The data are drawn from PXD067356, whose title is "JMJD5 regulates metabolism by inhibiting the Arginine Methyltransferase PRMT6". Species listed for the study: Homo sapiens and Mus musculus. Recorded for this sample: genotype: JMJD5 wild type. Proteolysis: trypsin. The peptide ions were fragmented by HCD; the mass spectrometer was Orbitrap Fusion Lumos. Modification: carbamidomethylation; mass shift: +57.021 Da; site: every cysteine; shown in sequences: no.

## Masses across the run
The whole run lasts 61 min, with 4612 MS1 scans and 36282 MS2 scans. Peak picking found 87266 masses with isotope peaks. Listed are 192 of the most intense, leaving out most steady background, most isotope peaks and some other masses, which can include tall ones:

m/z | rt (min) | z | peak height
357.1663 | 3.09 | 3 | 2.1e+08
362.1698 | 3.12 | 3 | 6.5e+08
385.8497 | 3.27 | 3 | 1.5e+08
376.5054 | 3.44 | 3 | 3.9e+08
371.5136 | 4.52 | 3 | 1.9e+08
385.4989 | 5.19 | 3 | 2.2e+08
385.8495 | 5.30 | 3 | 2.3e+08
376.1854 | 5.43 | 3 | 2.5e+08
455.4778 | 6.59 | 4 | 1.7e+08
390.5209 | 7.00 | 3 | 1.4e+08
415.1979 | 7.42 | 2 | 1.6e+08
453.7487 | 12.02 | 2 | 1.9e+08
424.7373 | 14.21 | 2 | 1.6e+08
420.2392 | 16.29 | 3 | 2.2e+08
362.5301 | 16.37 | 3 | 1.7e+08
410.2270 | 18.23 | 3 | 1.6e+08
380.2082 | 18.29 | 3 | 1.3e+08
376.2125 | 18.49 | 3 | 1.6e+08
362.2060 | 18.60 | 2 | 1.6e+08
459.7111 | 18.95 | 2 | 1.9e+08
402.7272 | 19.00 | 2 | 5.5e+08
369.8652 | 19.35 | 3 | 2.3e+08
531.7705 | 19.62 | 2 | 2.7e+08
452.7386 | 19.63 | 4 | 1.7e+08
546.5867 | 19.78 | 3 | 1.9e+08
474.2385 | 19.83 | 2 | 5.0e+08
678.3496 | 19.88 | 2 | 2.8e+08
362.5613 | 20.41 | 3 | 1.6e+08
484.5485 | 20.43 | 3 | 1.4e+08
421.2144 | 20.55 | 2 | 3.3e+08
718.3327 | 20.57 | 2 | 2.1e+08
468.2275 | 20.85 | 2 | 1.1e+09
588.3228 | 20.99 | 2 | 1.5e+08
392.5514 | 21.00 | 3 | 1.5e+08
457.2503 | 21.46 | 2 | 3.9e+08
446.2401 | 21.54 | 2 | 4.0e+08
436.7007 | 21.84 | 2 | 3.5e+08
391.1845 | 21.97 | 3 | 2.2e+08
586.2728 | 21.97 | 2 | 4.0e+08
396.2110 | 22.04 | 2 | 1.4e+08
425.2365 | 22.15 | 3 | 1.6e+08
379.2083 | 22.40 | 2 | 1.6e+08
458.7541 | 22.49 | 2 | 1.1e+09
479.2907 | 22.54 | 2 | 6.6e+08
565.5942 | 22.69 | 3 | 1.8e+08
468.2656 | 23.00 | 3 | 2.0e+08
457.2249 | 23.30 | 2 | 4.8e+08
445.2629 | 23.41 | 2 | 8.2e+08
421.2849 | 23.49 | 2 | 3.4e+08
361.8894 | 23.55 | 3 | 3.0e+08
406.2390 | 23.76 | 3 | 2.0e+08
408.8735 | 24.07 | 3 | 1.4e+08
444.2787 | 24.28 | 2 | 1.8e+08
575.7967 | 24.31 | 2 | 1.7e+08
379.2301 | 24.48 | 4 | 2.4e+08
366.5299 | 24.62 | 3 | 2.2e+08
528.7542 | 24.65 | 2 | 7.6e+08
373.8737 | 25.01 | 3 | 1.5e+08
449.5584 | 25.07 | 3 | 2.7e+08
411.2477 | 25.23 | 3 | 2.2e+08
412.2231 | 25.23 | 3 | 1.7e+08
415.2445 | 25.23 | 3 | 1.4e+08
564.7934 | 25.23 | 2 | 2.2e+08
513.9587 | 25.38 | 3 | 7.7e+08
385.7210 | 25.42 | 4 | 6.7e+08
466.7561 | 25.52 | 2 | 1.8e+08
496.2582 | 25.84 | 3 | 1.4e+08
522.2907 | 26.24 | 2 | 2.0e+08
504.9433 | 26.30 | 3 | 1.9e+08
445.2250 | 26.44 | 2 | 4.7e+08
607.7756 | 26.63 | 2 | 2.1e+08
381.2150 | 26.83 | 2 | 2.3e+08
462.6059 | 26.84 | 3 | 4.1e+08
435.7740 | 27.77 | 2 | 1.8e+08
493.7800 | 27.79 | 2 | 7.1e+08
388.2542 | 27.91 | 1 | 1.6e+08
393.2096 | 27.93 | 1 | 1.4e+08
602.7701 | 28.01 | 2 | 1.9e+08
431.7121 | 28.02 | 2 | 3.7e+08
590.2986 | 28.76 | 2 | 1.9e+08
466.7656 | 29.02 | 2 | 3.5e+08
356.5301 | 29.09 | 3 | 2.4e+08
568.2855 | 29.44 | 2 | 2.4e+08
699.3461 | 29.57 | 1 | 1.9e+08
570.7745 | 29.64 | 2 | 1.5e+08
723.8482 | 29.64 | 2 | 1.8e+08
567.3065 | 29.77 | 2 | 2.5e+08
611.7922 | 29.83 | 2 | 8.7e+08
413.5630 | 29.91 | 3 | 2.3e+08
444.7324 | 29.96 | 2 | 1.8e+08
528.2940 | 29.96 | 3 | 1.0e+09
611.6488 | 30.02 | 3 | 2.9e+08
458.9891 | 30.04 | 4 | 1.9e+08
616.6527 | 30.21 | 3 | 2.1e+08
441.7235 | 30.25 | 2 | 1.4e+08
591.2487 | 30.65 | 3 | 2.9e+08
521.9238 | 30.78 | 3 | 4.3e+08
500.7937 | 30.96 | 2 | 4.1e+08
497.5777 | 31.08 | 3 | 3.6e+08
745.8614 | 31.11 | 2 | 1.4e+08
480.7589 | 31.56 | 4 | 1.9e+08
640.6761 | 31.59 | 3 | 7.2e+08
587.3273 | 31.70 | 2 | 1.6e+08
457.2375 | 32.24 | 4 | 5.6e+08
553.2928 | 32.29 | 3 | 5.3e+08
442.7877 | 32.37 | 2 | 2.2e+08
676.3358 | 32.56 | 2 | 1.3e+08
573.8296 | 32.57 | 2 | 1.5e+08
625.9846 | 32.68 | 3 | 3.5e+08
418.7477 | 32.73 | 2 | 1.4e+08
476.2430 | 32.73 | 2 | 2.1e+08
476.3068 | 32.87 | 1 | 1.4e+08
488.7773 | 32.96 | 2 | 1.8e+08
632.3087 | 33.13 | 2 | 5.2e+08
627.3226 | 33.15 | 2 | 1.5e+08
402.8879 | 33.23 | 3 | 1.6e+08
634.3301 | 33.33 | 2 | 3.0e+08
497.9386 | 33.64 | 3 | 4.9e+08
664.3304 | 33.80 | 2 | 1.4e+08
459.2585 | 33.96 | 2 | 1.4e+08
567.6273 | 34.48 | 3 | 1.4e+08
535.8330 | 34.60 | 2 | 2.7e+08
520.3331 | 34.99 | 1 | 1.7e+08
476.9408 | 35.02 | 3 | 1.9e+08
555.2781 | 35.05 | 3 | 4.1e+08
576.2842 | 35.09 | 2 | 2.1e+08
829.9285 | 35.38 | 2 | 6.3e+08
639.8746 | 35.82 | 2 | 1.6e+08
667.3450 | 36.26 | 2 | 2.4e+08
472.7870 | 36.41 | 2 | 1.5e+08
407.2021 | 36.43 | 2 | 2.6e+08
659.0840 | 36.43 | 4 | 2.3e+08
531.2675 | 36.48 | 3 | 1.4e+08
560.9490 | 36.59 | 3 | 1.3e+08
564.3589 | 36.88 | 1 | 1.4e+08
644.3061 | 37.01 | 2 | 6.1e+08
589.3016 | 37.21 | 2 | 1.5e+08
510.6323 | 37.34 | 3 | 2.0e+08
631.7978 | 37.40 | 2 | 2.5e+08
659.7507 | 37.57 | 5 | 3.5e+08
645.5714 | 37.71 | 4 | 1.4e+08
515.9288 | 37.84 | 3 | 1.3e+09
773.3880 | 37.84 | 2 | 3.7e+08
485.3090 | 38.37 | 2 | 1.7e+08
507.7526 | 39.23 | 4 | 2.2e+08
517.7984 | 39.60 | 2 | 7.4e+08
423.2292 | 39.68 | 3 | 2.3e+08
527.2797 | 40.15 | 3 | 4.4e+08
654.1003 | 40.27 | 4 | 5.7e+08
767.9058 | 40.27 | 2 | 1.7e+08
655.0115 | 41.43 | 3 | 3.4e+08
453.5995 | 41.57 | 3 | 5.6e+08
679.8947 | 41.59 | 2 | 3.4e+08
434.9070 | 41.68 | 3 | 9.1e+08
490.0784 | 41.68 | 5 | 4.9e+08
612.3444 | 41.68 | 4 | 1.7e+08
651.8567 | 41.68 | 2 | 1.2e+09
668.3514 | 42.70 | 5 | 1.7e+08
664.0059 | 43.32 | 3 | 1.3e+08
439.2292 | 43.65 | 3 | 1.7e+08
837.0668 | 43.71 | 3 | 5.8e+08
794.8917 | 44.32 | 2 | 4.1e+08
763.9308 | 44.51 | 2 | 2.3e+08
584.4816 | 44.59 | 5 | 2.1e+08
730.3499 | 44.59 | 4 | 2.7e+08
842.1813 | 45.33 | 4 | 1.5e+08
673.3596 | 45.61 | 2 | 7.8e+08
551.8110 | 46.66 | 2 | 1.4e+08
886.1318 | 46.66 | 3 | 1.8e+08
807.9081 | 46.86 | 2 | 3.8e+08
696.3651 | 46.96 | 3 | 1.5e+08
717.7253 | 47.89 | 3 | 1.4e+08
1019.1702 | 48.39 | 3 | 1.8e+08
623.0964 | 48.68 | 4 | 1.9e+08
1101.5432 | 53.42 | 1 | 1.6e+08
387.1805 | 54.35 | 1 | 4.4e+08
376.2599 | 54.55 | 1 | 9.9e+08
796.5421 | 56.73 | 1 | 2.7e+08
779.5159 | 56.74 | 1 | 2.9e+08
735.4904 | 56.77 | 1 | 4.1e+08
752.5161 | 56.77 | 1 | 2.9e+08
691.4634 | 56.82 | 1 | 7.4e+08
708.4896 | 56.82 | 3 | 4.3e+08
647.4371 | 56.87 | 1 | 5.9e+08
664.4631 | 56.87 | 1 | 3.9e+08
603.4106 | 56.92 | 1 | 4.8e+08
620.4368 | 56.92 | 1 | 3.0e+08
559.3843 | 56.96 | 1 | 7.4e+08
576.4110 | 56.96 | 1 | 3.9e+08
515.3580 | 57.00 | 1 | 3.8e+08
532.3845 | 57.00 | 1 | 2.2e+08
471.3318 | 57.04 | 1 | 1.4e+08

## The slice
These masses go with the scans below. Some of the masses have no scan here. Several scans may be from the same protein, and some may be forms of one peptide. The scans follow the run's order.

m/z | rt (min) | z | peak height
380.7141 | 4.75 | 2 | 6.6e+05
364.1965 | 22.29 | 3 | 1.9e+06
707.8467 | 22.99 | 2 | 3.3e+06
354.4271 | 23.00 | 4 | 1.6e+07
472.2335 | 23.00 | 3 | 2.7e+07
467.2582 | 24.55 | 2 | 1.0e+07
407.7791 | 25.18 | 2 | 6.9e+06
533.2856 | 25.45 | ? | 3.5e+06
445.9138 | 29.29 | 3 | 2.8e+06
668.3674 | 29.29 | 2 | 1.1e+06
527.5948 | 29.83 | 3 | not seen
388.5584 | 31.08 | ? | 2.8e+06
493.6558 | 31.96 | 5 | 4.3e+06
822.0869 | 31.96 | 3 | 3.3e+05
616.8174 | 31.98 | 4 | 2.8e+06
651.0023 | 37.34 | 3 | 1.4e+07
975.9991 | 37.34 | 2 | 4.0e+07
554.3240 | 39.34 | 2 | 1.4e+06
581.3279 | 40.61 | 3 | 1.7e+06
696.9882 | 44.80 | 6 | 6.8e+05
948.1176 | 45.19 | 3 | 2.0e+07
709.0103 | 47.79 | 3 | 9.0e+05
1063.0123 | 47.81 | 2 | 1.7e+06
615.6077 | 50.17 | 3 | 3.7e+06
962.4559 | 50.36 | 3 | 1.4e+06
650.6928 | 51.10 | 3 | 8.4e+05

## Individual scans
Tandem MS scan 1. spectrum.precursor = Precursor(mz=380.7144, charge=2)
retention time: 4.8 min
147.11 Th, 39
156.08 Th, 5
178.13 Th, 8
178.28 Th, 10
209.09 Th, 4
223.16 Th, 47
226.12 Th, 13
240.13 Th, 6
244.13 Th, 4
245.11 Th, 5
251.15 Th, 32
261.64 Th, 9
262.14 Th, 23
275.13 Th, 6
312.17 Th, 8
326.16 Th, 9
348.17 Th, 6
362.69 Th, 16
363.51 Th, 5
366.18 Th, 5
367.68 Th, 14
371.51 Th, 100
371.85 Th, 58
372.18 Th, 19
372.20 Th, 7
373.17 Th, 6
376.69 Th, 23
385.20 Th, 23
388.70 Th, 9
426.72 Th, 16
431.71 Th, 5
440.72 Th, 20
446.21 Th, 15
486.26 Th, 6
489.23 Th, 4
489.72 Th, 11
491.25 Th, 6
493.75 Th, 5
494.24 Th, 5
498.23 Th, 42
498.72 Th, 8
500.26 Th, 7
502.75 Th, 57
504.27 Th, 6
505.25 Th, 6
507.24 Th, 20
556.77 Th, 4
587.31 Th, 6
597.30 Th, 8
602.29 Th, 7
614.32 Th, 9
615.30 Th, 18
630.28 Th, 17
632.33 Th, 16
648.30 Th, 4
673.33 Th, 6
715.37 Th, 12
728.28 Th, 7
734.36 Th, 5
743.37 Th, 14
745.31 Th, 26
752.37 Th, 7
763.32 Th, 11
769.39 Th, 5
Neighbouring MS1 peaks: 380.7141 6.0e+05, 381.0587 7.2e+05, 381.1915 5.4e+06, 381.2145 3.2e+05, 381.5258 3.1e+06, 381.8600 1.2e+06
Assignments: none made
Candidate: unidentified

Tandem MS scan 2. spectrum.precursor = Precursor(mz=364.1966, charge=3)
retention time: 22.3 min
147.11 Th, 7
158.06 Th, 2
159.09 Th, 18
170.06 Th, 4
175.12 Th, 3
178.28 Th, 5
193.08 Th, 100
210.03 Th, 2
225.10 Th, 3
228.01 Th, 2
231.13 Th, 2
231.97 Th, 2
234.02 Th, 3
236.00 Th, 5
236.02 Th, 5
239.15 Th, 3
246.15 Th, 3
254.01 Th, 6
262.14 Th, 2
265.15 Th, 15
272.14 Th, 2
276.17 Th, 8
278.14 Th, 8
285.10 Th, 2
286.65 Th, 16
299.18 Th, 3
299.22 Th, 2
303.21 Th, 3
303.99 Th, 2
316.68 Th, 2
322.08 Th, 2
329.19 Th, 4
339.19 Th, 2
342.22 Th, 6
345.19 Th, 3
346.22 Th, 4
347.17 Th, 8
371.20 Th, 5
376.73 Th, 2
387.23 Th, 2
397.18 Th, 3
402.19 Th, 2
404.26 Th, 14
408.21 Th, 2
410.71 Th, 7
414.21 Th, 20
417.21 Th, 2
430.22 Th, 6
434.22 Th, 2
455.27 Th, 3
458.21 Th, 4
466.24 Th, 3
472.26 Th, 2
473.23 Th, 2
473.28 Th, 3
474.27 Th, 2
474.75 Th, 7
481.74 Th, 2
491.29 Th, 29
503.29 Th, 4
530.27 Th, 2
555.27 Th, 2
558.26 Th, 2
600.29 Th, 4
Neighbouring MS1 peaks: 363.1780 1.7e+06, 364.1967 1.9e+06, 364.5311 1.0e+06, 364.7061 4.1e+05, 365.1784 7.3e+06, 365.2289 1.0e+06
Assignments: 147.11 -> y1, 303.21 -> y2, 404.26 -> y3, 491.29 -> y4, 246.15 -> y4++, 339.19 -> y5++, 474.75 -> y7++, 299.18 -> b2, 414.21 -> b3, 600.29 -> b4, 387.23 -> y3-NH3, 473.28 -> y4-H2O, 474.27 -> y4-NH3, 466.24 -> y7-NH3++, 397.18 -> b3-NH3, 345.19 -> internal STR, 458.21 -> internal RDW, 159.09 -> immonium W
Candidate: (+43.01)-VRDWSTRK [high]

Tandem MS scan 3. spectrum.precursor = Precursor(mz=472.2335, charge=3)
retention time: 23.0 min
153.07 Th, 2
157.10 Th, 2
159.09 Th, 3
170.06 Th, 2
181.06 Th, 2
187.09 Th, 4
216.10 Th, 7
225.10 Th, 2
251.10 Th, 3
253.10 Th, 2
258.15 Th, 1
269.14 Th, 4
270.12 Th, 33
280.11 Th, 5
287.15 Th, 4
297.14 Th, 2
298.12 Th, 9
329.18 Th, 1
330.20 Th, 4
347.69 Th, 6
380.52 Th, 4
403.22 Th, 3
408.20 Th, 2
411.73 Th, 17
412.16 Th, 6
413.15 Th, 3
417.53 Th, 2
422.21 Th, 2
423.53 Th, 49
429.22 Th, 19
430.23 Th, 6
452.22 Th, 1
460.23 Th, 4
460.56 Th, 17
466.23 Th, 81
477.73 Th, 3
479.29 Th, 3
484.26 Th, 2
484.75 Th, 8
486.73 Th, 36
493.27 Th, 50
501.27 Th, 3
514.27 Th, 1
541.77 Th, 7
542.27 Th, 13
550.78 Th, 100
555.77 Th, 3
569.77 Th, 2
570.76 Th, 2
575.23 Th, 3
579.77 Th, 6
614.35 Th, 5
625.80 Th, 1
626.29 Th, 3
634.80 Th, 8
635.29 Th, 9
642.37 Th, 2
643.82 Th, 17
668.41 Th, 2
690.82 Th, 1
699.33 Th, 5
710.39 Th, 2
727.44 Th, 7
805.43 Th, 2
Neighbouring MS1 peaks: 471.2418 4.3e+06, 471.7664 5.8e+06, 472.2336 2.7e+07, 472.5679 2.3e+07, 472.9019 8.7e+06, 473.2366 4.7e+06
Assignments: 330.20 -> y5++, 411.73 -> y6++, 493.27 -> y7++, 550.78 -> y8++, 643.82 -> y9++, 634.80 -> b9++, 258.15 -> y2-H2O, 642.37 -> y5-NH3, 805.43 -> y6-NH3, 403.22 -> y6-NH3++, 484.26 -> y7-H2O++, 484.75 -> y7-NH3++, 541.77 -> y8-H2O++, 542.27 -> y8-NH3++, 297.14 -> b2-H2O, 298.12 -> b2-NH3, 412.16 -> b3-H2O, 413.15 -> b3-NH3, 575.23 -> b4-H2O, 626.29 -> b9-NH3++, 287.15 -> a2, 466.23 -> parent-H2O+++, 159.09 -> immonium W, 635.29 -> b9++ isotope
Candidate: QWDYYARREK [very high]
Likely also present: SQILAPGEK (2+, m/z 471.77): 216.10 -> b2, 329.18 -> b3, 430.23 -> y4, 501.27 -> y5, 614.35 -> y6, 727.44 -> y7

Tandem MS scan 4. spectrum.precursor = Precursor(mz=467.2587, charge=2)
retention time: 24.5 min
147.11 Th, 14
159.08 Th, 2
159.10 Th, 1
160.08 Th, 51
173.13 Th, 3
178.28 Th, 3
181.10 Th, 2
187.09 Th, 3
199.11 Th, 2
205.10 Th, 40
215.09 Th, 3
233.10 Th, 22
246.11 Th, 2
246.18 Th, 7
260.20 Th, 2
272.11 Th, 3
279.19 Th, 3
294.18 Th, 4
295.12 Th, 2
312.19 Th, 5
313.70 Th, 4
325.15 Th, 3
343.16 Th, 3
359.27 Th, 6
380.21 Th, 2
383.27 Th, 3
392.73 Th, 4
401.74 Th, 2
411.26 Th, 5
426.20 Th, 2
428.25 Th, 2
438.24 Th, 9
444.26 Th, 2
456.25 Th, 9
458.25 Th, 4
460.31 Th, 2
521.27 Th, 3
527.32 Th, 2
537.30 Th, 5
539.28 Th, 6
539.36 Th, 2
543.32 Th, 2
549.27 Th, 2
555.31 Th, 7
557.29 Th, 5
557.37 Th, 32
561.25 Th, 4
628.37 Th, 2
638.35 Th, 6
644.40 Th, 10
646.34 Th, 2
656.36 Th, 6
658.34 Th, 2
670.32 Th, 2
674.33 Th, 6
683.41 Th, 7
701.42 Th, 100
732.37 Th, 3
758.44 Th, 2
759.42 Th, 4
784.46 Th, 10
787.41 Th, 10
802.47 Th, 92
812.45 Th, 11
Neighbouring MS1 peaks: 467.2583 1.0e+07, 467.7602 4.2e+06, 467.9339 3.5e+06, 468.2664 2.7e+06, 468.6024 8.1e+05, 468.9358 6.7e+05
Assignments: 147.11 -> y1, 246.18 -> y2, 359.27 -> y3, 460.31 -> y4, 557.37 -> y5, 279.19 -> y5++, 644.40 -> y6, 701.42 -> y7, 802.47 -> y8, 401.74 -> y8++, 233.10 -> b2, 539.36 -> y5-H2O, 313.70 -> y6-H2O++, 683.41 -> y7-H2O, 784.46 -> y8-H2O, 392.73 -> y8-H2O++, 215.09 -> b2-H2O, 272.11 -> b3-H2O, 670.32 -> b7-H2O, 205.10 -> a2, 458.25 -> parent-H2O++, 159.08 -> internal TG, 181.10 -> internal PT-H2O, 199.11 -> internal PT, 246.11 -> internal TGS, 294.18 -> internal PTL-H2O, 312.19 -> internal PTL, 343.16 -> internal TGSP, 411.26 -> internal PTLV
Candidate: MTGSPTLVK [very high]

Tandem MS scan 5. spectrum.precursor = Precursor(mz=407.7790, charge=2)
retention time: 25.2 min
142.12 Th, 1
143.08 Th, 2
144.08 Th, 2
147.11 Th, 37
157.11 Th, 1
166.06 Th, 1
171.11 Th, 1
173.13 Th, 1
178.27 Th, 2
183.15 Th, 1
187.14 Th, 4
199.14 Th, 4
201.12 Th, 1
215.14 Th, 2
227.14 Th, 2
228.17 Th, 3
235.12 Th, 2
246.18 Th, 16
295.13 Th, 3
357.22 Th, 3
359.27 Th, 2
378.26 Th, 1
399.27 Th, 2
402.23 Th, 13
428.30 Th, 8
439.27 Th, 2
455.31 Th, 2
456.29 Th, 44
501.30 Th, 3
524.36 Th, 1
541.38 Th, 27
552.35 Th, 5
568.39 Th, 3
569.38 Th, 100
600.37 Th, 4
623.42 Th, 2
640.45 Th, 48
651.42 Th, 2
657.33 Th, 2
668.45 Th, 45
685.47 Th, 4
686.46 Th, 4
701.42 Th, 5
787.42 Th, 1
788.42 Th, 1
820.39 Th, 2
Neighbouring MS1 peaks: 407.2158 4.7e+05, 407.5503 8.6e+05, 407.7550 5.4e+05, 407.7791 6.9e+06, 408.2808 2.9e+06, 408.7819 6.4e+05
Assignments: 147.11 -> y1, 246.18 -> y2, 359.27 -> y3, 357.22 -> b3, 456.29 -> b4, 569.38 -> b5, 668.45 -> b6, 228.17 -> y2-H2O, 439.27 -> b4-NH3, 552.35 -> b5-NH3, 651.42 -> b6-NH3, 428.30 -> a4, 541.38 -> a5, 640.45 -> a6, 399.27 -> parent-NH3++, 173.13 -> internal LS-CO, 201.12 -> internal LS
Candidate: RLSVLVK [high]

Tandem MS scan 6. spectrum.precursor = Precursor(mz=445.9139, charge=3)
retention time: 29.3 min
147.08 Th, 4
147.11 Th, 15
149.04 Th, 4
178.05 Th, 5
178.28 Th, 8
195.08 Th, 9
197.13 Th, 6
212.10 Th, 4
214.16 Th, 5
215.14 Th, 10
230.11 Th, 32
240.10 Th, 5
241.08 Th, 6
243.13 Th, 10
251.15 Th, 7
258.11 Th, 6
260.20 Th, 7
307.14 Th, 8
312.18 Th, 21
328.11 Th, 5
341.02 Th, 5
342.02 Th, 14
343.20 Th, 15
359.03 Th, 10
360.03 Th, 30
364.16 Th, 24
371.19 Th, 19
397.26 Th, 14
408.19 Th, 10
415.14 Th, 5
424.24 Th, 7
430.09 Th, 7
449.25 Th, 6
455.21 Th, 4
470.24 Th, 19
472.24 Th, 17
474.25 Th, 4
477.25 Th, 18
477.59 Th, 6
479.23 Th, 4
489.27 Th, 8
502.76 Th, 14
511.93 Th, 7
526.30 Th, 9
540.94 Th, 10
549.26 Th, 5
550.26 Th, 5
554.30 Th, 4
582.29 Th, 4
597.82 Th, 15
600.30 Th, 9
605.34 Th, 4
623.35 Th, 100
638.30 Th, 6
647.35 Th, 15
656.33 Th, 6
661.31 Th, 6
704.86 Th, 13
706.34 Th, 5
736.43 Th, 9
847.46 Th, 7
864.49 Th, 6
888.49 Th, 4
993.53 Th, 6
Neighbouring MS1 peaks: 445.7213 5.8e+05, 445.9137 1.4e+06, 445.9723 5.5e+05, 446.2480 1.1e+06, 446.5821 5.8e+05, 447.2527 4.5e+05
Assignments: 147.11 -> y1, 260.20 -> y2, 397.26 -> y3, 526.30 -> y4, 623.35 -> y5, 312.18 -> y5++, 736.43 -> y6, 864.49 -> y7, 993.53 -> y8, 230.11 -> b2, 343.20 -> b3, 472.24 -> b4, 600.30 -> b5, 605.34 -> y5-H2O, 847.46 -> y7-NH3, 424.24 -> y7-NH3++, 212.10 -> b2-H2O, 455.21 -> b4-NH3, 582.29 -> b5-H2O, 215.14 -> internal LE-CO, 240.10 -> internal EQ-H2O, 243.13 -> internal LE, 251.15 -> internal HI, 258.11 -> internal EQ, 364.16 -> internal PEH, 371.19 -> internal QLE, 477.25 -> internal LPEH
Candidate: TQLEQLPEHIK [very high]

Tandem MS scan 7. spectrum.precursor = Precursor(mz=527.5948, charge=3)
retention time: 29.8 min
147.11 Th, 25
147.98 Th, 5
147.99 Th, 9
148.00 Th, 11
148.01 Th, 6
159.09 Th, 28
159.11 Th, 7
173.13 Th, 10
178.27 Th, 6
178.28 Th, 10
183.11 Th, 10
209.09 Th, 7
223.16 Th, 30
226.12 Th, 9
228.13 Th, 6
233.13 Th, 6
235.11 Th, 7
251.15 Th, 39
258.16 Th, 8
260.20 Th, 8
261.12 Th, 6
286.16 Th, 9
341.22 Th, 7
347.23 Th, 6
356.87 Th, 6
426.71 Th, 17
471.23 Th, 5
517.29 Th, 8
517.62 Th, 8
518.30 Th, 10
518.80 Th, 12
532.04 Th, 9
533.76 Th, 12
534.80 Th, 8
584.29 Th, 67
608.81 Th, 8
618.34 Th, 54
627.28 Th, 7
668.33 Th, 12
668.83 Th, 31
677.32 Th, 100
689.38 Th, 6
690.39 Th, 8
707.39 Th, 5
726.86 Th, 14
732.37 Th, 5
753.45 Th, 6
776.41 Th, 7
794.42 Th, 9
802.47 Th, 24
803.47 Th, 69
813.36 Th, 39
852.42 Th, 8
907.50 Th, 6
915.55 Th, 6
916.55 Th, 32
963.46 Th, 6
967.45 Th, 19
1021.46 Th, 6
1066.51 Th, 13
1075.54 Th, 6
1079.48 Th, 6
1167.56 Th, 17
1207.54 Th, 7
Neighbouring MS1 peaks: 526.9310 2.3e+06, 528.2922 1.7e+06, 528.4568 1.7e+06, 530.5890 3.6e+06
Assignments: 147.11 -> y1, 852.42 -> y6, 426.71 -> y6++, 967.45 -> y7, 1066.51 -> y8, 533.76 -> y8++, 1167.56 -> y9, 584.29 -> y9++, 677.32 -> y10++, 726.86 -> y11++, 228.13 -> b3, 668.33 -> y10-H2O++, 159.09 -> immonium W
Candidate: GAVWTVDEREYQK [very high]

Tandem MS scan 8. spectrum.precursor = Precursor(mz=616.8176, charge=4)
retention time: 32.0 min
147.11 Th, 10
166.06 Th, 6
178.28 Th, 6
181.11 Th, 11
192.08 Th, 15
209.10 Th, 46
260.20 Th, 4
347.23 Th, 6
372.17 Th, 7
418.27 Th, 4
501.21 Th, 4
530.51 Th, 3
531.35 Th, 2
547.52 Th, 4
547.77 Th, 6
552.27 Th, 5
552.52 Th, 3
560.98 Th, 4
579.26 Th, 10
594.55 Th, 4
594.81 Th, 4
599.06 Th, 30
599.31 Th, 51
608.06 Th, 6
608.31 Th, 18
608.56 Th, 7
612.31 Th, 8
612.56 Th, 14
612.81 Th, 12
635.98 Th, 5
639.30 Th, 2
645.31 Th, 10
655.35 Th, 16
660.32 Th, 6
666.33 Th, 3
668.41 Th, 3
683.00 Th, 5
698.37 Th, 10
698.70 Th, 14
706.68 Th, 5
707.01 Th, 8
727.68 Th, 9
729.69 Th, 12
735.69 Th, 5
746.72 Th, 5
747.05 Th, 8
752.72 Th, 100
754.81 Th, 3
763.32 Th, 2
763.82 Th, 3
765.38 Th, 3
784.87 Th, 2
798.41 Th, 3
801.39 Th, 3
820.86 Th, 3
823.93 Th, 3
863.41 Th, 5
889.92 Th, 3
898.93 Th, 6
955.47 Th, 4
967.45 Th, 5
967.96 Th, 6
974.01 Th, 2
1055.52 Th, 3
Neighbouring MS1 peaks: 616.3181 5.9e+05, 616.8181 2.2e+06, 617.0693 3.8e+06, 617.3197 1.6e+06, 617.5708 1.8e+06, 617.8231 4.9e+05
Assignments: 147.11 -> y1, 260.20 -> y2, 347.23 -> y3, 418.27 -> y4, 531.35 -> y5, 668.41 -> y6, 560.98 -> y14+++, 655.35 -> y17+++, 698.37 -> y18+++, 752.72 -> y19+++, 798.41 -> y20+++, 599.06 -> y20++++, 209.10 -> b2, 372.17 -> b3, 501.21 -> b4, 898.93 -> b15++, 967.45 -> b16++, 645.31 -> b16+++, 683.00 -> b17+++, 706.68 -> b18+++, 735.69 -> b19+++, 974.01 -> y17-NH3++, 889.92 -> b15-H2O++, 181.11 -> a2, 612.31 -> parent-H2O++++, 612.56 -> parent-NH3++++, 599.31 -> y20++++ isotope, 612.81 -> parent-NH3++++ isotope, 698.70 -> y18+++ isotope, 707.01 -> b18+++ isotope, 967.96 -> b16++ isotope
Candidate: AHYEPADRAREVQWSHLASLK [very high]

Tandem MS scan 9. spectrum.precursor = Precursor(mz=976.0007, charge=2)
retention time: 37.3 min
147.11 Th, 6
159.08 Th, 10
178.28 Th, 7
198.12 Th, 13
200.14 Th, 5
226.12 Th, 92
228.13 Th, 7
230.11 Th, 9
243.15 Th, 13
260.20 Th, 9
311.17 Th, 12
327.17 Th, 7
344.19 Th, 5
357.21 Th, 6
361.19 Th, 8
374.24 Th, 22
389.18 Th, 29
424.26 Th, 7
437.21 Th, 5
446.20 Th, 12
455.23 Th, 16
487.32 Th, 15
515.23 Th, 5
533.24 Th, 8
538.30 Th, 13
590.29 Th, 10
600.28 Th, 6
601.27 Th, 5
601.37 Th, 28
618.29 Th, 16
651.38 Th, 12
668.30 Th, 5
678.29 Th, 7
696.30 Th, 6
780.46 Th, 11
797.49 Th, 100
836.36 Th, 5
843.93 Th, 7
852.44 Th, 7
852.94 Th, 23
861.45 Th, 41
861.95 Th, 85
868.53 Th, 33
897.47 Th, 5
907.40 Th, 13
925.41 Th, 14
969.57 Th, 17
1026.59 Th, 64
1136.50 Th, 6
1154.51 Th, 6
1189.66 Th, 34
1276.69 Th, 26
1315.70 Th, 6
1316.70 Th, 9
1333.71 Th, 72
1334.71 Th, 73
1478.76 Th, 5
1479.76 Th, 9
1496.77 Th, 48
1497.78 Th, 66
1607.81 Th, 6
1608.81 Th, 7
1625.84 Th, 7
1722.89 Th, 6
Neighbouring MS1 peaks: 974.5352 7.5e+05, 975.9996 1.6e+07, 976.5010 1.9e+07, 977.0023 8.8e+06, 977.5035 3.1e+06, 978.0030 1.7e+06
Assignments: 147.11 -> y1, 260.20 -> y2, 374.24 -> y3, 487.32 -> y4, 601.37 -> y5, 797.49 -> y7, 868.53 -> y8, 969.57 -> y9, 1026.59 -> y10, 1189.66 -> y11, 1276.69 -> y12, 1333.71 -> y13, 1496.77 -> y14, 861.45 -> y16++, 159.08 -> b2, 230.11 -> b3, 327.17 -> b4, 455.23 -> b5, 618.29 -> b6, 925.41 -> b9, 1154.51 -> b12, 357.21 -> y3-NH3, 780.46 -> y7-NH3, 1315.70 -> y13-H2O, 1316.70 -> y13-NH3, 1478.76 -> y14-H2O, 1479.76 -> y14-NH3, 1607.81 -> y15-NH3, 852.44 -> y16-H2O++, 852.94 -> y16-NH3++, 437.21 -> b5-H2O, 600.28 -> b6-H2O, 601.27 -> b6-NH3, 907.40 -> b9-H2O, 1136.50 -> b12-H2O, 590.29 -> a6, 198.12 -> internal PQ-CO, 200.14 -> internal NL-CO, 226.12 -> internal PQ, 228.13 -> internal NL, 311.17 -> internal PVN, 389.18 -> internal PQY, 424.26 -> internal PVNL, 446.20 -> internal PQYG, 533.24 -> internal PQYGS, 538.30 -> internal PVNLN, 651.38 -> internal PVNLNI, 696.30 -> internal PQYGSY, 1334.71 -> y13 isotope, 1497.78 -> y14 isotope, 1608.81 -> y15-NH3 isotope
Candidate: TGAPQYGSYGTAPVNLNIK [very high]

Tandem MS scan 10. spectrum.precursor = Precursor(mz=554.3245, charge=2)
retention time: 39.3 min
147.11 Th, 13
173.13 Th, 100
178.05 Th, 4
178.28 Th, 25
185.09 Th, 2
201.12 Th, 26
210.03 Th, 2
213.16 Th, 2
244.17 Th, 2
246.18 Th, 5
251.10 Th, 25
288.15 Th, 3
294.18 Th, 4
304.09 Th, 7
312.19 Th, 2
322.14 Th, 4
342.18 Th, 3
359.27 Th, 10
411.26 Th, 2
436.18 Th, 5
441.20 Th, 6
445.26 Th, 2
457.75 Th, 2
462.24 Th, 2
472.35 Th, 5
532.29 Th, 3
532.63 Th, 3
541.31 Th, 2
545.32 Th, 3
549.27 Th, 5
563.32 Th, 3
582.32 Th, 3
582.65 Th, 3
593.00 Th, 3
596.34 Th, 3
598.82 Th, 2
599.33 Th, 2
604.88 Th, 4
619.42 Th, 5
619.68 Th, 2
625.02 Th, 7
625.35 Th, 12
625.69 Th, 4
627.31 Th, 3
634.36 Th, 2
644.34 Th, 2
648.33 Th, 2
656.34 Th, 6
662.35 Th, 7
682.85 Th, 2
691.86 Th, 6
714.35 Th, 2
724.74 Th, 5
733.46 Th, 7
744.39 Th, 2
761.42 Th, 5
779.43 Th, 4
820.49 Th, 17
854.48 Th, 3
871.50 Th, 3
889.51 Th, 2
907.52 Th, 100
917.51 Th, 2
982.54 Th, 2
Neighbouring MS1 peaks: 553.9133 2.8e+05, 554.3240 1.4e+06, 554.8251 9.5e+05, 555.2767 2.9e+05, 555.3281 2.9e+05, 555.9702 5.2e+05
Assignments: 147.11 -> y1, 246.18 -> y2, 359.27 -> y3, 472.35 -> y4, 619.42 -> y5, 733.46 -> y6, 820.49 -> y7, 907.52 -> y8, 201.12 -> b2, 288.15 -> b3, 889.51 -> y8-H2O, 445.26 -> y8-H2O++, 173.13 -> a2, 545.32 -> parent-H2O++, 213.16 -> internal LV, 436.18 -> internal SSNF, 462.24 -> internal SNFI
Candidate: SLSSNFILVK [very high]

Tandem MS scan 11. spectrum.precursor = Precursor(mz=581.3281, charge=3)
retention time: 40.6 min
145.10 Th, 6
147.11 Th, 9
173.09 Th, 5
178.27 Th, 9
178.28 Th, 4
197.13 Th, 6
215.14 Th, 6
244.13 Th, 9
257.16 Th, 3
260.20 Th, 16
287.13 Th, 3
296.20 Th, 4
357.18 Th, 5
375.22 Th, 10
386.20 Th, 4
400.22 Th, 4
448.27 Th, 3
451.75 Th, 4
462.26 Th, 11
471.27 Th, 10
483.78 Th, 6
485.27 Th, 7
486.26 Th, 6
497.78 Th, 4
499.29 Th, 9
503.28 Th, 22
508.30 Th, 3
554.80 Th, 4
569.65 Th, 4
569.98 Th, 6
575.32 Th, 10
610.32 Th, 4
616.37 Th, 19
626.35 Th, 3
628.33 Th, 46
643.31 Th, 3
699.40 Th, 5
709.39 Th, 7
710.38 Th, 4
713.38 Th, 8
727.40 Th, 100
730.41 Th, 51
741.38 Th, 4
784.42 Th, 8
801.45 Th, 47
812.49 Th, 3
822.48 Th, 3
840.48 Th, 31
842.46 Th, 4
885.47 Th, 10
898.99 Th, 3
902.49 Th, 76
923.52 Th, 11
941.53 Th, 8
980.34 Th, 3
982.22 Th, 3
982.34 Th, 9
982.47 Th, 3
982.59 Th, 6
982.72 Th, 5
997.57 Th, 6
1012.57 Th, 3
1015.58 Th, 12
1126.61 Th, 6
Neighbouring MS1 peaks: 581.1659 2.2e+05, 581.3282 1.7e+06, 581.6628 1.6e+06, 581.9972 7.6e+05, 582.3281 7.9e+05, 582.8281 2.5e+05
Assignments: 147.11 -> y1, 260.20 -> y2, 375.22 -> y3, 503.28 -> y4, 616.37 -> y5, 730.41 -> y6, 801.45 -> y7, 902.49 -> y8, 451.75 -> y8++, 1015.58 -> y9, 508.30 -> y9++, 257.16 -> b2, 386.20 -> b3, 499.29 -> b4, 628.33 -> b5, 727.40 -> b6, 840.48 -> b7, 941.53 -> b8, 471.27 -> b8++, 1012.57 -> b9, 1126.61 -> b10, 485.27 -> y4-H2O, 486.26 -> y4-NH3, 713.38 -> y6-NH3, 784.42 -> y7-NH3, 885.47 -> y8-NH3, 997.57 -> y9-H2O, 610.32 -> b5-H2O, 709.39 -> b6-H2O, 710.38 -> b6-NH3, 822.48 -> b7-H2O, 923.52 -> b8-H2O, 462.26 -> b8-H2O++, 497.78 -> b9-H2O++, 554.80 -> b10-H2O++, 699.40 -> a6, 812.49 -> a7, 575.32 -> parent-H2O+++, 145.10 -> internal TA-CO, 173.09 -> internal TA, 197.13 -> internal LT-H2O, 215.14 -> internal LT, 287.13 -> internal TAN, 357.18 -> internal IQD, 400.22 -> internal LTAN
Candidate: KQELEVLTANIQDLK [very high]

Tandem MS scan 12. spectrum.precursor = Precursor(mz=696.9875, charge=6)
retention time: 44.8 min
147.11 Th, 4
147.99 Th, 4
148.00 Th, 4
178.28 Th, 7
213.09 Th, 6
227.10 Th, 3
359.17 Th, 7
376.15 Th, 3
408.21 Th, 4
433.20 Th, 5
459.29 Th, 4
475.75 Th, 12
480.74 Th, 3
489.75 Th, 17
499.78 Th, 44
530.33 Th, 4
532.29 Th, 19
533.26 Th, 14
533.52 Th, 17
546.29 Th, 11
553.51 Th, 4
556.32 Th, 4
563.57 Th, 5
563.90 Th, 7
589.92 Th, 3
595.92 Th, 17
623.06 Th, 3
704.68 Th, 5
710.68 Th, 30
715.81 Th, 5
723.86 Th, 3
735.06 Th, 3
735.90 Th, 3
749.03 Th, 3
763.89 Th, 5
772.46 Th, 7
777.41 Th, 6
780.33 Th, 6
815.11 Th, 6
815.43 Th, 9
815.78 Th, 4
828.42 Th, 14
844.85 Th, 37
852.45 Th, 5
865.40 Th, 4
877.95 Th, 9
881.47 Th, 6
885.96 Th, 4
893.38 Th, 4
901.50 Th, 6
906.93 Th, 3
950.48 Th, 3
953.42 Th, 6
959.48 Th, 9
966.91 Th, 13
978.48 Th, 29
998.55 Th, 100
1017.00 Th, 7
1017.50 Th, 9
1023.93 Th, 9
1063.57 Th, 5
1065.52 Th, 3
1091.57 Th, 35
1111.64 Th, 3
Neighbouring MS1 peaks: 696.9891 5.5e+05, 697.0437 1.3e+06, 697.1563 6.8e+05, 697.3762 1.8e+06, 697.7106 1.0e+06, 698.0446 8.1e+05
Assignments: 147.11 -> y1, 763.89 -> y13++, 828.42 -> y14++, 877.95 -> y15++, 959.48 -> y16++, 1017.00 -> y17++, 1065.52 -> y18++, 710.68 -> y18+++, 715.81 -> b11++, 780.33 -> b12++, 844.85 -> b13++, 563.57 -> b13+++, 893.38 -> b14++, 595.92 -> b14+++, 966.91 -> b15++, 1023.93 -> b16++, 950.48 -> y16-H2O++, 359.17 -> internal PFN, 376.15 -> internal PDY, 563.90 -> b13+++ isotope, 1017.50 -> y17++ isotope
Candidate: MAQMRHFFHEDEEPFNPDYVEVDRILDESHSIDK selected as M+1 [high]

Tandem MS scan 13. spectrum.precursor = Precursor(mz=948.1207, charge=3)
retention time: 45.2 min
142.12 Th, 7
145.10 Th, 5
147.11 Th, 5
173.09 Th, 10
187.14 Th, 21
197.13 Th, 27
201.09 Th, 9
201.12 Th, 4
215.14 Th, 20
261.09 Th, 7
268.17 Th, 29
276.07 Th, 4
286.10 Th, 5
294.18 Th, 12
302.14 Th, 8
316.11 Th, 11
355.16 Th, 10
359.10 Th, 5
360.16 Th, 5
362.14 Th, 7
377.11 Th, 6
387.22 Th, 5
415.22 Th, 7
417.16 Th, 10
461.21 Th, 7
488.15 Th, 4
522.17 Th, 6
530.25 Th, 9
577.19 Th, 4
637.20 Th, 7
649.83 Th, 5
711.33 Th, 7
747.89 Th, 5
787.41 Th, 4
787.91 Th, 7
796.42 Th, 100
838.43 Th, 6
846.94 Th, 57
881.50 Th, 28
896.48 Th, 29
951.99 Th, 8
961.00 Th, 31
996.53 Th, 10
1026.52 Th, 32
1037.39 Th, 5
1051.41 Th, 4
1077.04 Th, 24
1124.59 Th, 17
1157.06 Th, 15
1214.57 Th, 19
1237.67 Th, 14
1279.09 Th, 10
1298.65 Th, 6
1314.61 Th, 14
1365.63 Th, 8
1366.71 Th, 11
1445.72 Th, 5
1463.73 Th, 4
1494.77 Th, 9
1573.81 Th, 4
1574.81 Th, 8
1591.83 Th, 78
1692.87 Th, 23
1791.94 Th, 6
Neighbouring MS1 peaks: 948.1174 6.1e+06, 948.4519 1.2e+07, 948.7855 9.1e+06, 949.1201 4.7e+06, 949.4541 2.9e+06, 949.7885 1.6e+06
Assignments: 147.11 -> y1, 294.18 -> y2, 881.50 -> y7, 996.53 -> y8, 1124.59 -> y9, 1237.67 -> y10, 1366.71 -> y11, 1494.77 -> y13, 747.89 -> y13++, 1591.83 -> y14, 796.42 -> y14++, 1692.87 -> y15, 846.94 -> y15++, 1791.94 -> y16, 896.48 -> y16++, 961.00 -> y17++, 1026.52 -> y18++, 1077.04 -> y19++, 1157.06 -> y20++, 1214.57 -> y21++, 1279.09 -> y22++, 1314.61 -> y23++, 215.14 -> b2, 415.22 -> b4, 530.25 -> b5, 1051.41 -> b9, 1573.81 -> y14-H2O, 1574.81 -> y14-NH3, 787.41 -> y14-H2O++, 787.91 -> y14-NH3++, 838.43 -> y15-NH3++, 951.99 -> y17-H2O++, 197.13 -> b2-H2O, 268.17 -> b3-H2O, 187.14 -> a2, 387.22 -> a4, 145.10 -> internal TA-CO, 173.09 -> internal TA, 201.09 -> internal AE, 201.12 -> internal VT, 261.09 -> internal ME, 276.07 -> internal DC, 302.14 -> internal TAE, 316.11 -> internal AED, 355.16 -> internal PGAE, 359.10 -> internal DCT-H2O, 360.16 -> internal MEV, 362.14 -> internal TME, 377.11 -> internal DCT, 417.16 -> internal TAED, 461.21 -> internal TMEV, 522.17 -> internal CTME
Candidate: ITAEDCTMEVTPGAEIQDGRFNLFK [very high]

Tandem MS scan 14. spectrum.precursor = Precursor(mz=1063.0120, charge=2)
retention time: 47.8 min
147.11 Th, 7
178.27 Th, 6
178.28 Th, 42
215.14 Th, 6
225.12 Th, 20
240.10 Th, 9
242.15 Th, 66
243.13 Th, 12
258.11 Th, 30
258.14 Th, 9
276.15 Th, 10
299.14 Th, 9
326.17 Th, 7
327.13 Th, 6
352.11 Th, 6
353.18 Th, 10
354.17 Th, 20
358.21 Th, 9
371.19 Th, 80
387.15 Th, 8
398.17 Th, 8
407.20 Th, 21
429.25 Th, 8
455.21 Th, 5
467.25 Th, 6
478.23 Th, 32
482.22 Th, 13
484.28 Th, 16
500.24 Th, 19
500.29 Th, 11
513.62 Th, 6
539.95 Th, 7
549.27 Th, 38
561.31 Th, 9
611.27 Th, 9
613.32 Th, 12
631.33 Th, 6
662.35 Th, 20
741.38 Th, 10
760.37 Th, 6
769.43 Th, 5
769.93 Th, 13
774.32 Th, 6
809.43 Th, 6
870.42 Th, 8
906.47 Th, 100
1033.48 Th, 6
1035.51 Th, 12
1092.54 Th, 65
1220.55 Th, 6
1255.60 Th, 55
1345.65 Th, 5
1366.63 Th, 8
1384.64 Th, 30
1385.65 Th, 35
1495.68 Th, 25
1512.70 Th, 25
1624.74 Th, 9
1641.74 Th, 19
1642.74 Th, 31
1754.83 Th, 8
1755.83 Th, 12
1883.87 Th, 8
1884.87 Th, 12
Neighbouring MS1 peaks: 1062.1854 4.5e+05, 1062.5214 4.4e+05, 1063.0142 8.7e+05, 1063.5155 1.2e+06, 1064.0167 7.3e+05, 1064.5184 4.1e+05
Assignments: 147.11 -> y1, 276.15 -> y2, 407.20 -> y3, 478.23 -> y4, 549.27 -> y5, 662.35 -> y6, 809.43 -> y7, 906.47 -> y8, 1035.51 -> y9, 1092.54 -> y10, 1255.60 -> y11, 1384.64 -> y12, 1512.70 -> y13, 1641.74 -> y14, 1754.83 -> y15, 1883.87 -> y16, 242.15 -> b2, 371.19 -> b3, 484.28 -> b4, 613.32 -> b5, 741.38 -> b6, 870.42 -> b7, 1033.48 -> b8, 258.14 -> y2-H2O, 1366.63 -> y12-H2O, 1495.68 -> y13-NH3, 225.12 -> b2-NH3, 353.18 -> b3-H2O, 354.17 -> b3-NH3, 467.25 -> b4-NH3, 215.14 -> internal EL-CO, 240.10 -> internal QE-H2O, 243.13 -> internal EL, 258.11 -> internal QE, 358.21 -> internal PFL, 387.15 -> internal EQE, 429.25 -> internal PFLA, 500.24 -> internal QELE, 500.29 -> internal PFLAA, 631.33 -> internal PFLAAM, 1385.65 -> y12 isotope, 1642.74 -> y14 isotope, 1755.83 -> y15 isotope, 1884.87 -> y16 isotope
Candidate: LQELEQEYGEPFLAAMEK [very high]

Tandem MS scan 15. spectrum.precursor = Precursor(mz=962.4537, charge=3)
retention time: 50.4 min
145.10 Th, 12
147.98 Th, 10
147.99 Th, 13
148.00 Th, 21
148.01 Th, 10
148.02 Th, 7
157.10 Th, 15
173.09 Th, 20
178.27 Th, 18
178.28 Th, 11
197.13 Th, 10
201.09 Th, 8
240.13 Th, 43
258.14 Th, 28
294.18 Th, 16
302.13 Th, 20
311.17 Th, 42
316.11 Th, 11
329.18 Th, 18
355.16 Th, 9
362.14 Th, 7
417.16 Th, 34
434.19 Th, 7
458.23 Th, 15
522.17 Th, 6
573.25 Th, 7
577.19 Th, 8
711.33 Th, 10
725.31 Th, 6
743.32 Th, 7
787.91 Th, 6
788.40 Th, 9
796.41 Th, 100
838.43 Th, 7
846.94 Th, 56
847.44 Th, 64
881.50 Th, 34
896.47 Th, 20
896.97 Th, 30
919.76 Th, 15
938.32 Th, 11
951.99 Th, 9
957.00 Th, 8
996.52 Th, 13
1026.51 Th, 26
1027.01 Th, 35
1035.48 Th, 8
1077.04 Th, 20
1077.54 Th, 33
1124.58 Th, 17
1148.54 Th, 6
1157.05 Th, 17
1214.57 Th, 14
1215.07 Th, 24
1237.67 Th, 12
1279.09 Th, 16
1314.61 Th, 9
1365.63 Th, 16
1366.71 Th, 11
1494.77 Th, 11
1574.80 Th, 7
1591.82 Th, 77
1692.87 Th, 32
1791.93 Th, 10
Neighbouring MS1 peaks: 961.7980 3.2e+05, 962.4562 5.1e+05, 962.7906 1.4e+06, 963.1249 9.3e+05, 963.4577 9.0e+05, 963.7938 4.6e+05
Compared with scan 13, this peptide measures about 43.00 Da heavier. Shared peaks include that scan's y16, y16++, y18++, y19++, y20++, y21++, y22++ and y23++. Moved by the same mass: scan 13's b2 to 258.14, b4 to 458.23, b5 to 573.25.
Assignments: 294.18 -> y2, 881.50 -> y7, 996.52 -> y8, 1124.58 -> y9, 1237.67 -> y10, 1366.71 -> y11, 1494.77 -> y13, 1591.82 -> y14, 796.41 -> y14++, 1692.87 -> y15, 846.94 -> y15++, 1791.93 -> y16, 896.47 -> y16++, 1026.51 -> y18++, 1077.04 -> y19++, 1157.05 -> y20++, 1214.57 -> y21++, 1279.09 -> y22++, 1314.61 -> y23++, 157.10 -> b1, 258.14 -> b2, 329.18 -> b3, 458.23 -> b4, 573.25 -> b5, 1574.80 -> y14-NH3, 787.91 -> y14-NH3++, 838.43 -> y15-NH3++, 951.99 -> y17-H2O++, 1148.54 -> y20-NH3++, 240.13 -> b2-H2O, 311.17 -> b3-H2O, 145.10 -> internal TA-CO, 173.09 -> internal TA, 201.09 -> internal AE, 302.13 -> internal TAE, 316.11 -> internal AED, 355.16 -> internal PGAE, 362.14 -> internal TME, 417.16 -> internal TAED, 522.17 -> internal CTME, 788.40 -> y14-NH3++ isotope, 847.44 -> y15++ isotope, 896.97 -> y16++ isotope, 1027.01 -> y18++ isotope, 1077.54 -> y19++ isotope, 1215.07 -> y21++ isotope
Candidate: (+43.01)-ITAEDCTMEVTPGAEIQDGRFNLFK [high]

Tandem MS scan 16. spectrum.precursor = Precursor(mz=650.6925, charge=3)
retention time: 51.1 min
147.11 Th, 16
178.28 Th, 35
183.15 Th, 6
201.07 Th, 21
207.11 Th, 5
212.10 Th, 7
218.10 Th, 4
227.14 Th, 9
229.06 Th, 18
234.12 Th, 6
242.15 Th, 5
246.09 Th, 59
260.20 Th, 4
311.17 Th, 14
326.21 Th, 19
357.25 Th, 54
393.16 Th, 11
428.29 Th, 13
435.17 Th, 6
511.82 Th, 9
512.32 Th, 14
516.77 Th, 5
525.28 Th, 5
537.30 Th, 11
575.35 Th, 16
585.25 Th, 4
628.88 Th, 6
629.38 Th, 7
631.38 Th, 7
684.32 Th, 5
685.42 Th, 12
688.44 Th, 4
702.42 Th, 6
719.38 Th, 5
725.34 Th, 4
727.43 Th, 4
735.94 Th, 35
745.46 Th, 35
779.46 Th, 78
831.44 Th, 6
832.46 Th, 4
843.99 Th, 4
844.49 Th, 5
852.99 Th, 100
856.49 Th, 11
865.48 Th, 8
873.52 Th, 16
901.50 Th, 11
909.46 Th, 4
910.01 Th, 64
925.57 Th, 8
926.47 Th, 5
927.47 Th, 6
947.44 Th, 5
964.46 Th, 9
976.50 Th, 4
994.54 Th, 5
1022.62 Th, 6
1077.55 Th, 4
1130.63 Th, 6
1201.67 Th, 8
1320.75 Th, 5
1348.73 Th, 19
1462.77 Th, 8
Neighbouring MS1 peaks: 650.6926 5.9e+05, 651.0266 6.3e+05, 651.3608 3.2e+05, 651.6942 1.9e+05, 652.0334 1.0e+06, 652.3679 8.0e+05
Assignments: 147.11 -> y1, 260.20 -> y2, 357.25 -> y3, 428.29 -> y4, 575.35 -> y5, 688.44 -> y6, 745.46 -> y7, 873.52 -> y8, 628.88 -> y11++, 685.42 -> y12++, 735.94 -> y13++, 779.46 -> y14++, 852.99 -> y15++, 910.01 -> y16++, 246.09 -> b2, 393.16 -> b3, 964.46 -> b8, 1077.55 -> b9, 856.49 -> y8-NH3, 727.43 -> y13-NH3++, 843.99 -> y15-H2O++, 844.49 -> y15-NH3++, 901.50 -> y16-NH3++, 229.06 -> b2-NH3, 947.44 -> b8-NH3, 218.10 -> a2, 242.15 -> internal IQ, 629.38 -> y11++ isotope
Candidate: MNFSTLRNIQGLFAPLK [very high]

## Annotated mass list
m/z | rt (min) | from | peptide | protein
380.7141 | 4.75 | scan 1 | unknown | -
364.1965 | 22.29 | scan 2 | (+43.01)-VRDWSTRK | ILK
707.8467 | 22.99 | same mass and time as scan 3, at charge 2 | QWDYYARREK | FIP1L1
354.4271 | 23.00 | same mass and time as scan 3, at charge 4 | QWDYYARREK | FIP1L1
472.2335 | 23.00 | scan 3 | QWDYYARREK | FIP1L1
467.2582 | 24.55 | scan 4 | MTGSPTLVK | FOXP4
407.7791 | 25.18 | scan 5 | RLSVLVK | MRPS10
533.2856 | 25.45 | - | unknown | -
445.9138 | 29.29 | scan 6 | TQLEQLPEHIK | MRPS10
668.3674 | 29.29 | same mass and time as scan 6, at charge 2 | TQLEQLPEHIK | MRPS10
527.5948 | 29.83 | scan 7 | GAVWTVDEREYQK | FOXP4
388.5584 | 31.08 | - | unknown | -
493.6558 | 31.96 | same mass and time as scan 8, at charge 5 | AHYEPADRAREVQWSHLASLK | MAP4K4
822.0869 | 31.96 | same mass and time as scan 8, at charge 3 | AHYEPADRAREVQWSHLASLK | MAP4K4
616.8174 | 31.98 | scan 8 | AHYEPADRAREVQWSHLASLK | MAP4K4
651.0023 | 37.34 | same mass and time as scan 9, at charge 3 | TGAPQYGSYGTAPVNLNIK | FIP1L1
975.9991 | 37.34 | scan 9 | TGAPQYGSYGTAPVNLNIK | FIP1L1
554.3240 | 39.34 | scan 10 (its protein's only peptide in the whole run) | SLSSNFILVK | RSC1A1 (rests on one peptide)
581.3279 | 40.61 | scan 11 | KQELEVLTANIQDLK | SPC25
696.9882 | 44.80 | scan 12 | MAQMRHFFHEDEEPFNPDYVEVDRILDESHSIDK selected as M+1 | CHD8
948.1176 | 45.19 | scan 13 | ITAEDCTMEVTPGAEIQDGRFNLFK | FIP1L1
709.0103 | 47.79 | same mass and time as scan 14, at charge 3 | LQELEQEYGEPFLAAMEK | TINF2
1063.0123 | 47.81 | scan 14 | LQELEQEYGEPFLAAMEK | TINF2
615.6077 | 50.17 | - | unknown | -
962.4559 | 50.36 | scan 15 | (+43.01)-ITAEDCTMEVTPGAEIQDGRFNLFK | FIP1L1
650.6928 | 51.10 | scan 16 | MNFSTLRNIQGLFAPLK | POMP

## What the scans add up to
- Scans 3, 9, 13 and 15: 3 peptides of Pre-mRNA 3'-end-processing factor FIP1 (FIP1L1, Q6UN15). These scans cover residues 105-123, 211-235 and 450-459 of its 594 residues.
- Scans 4 and 7: 2 peptides of Forkhead box protein P4 (FOXP4, Q8IVH2). These scans cover residues 533-545 and 551-559 of its 680 residues.
- Scans 5 and 6: 2 peptides of Small ribosomal subunit protein uS10m (MRPS10, P82664). These scans cover residues 75-81 and 175-185 of its 201 residues.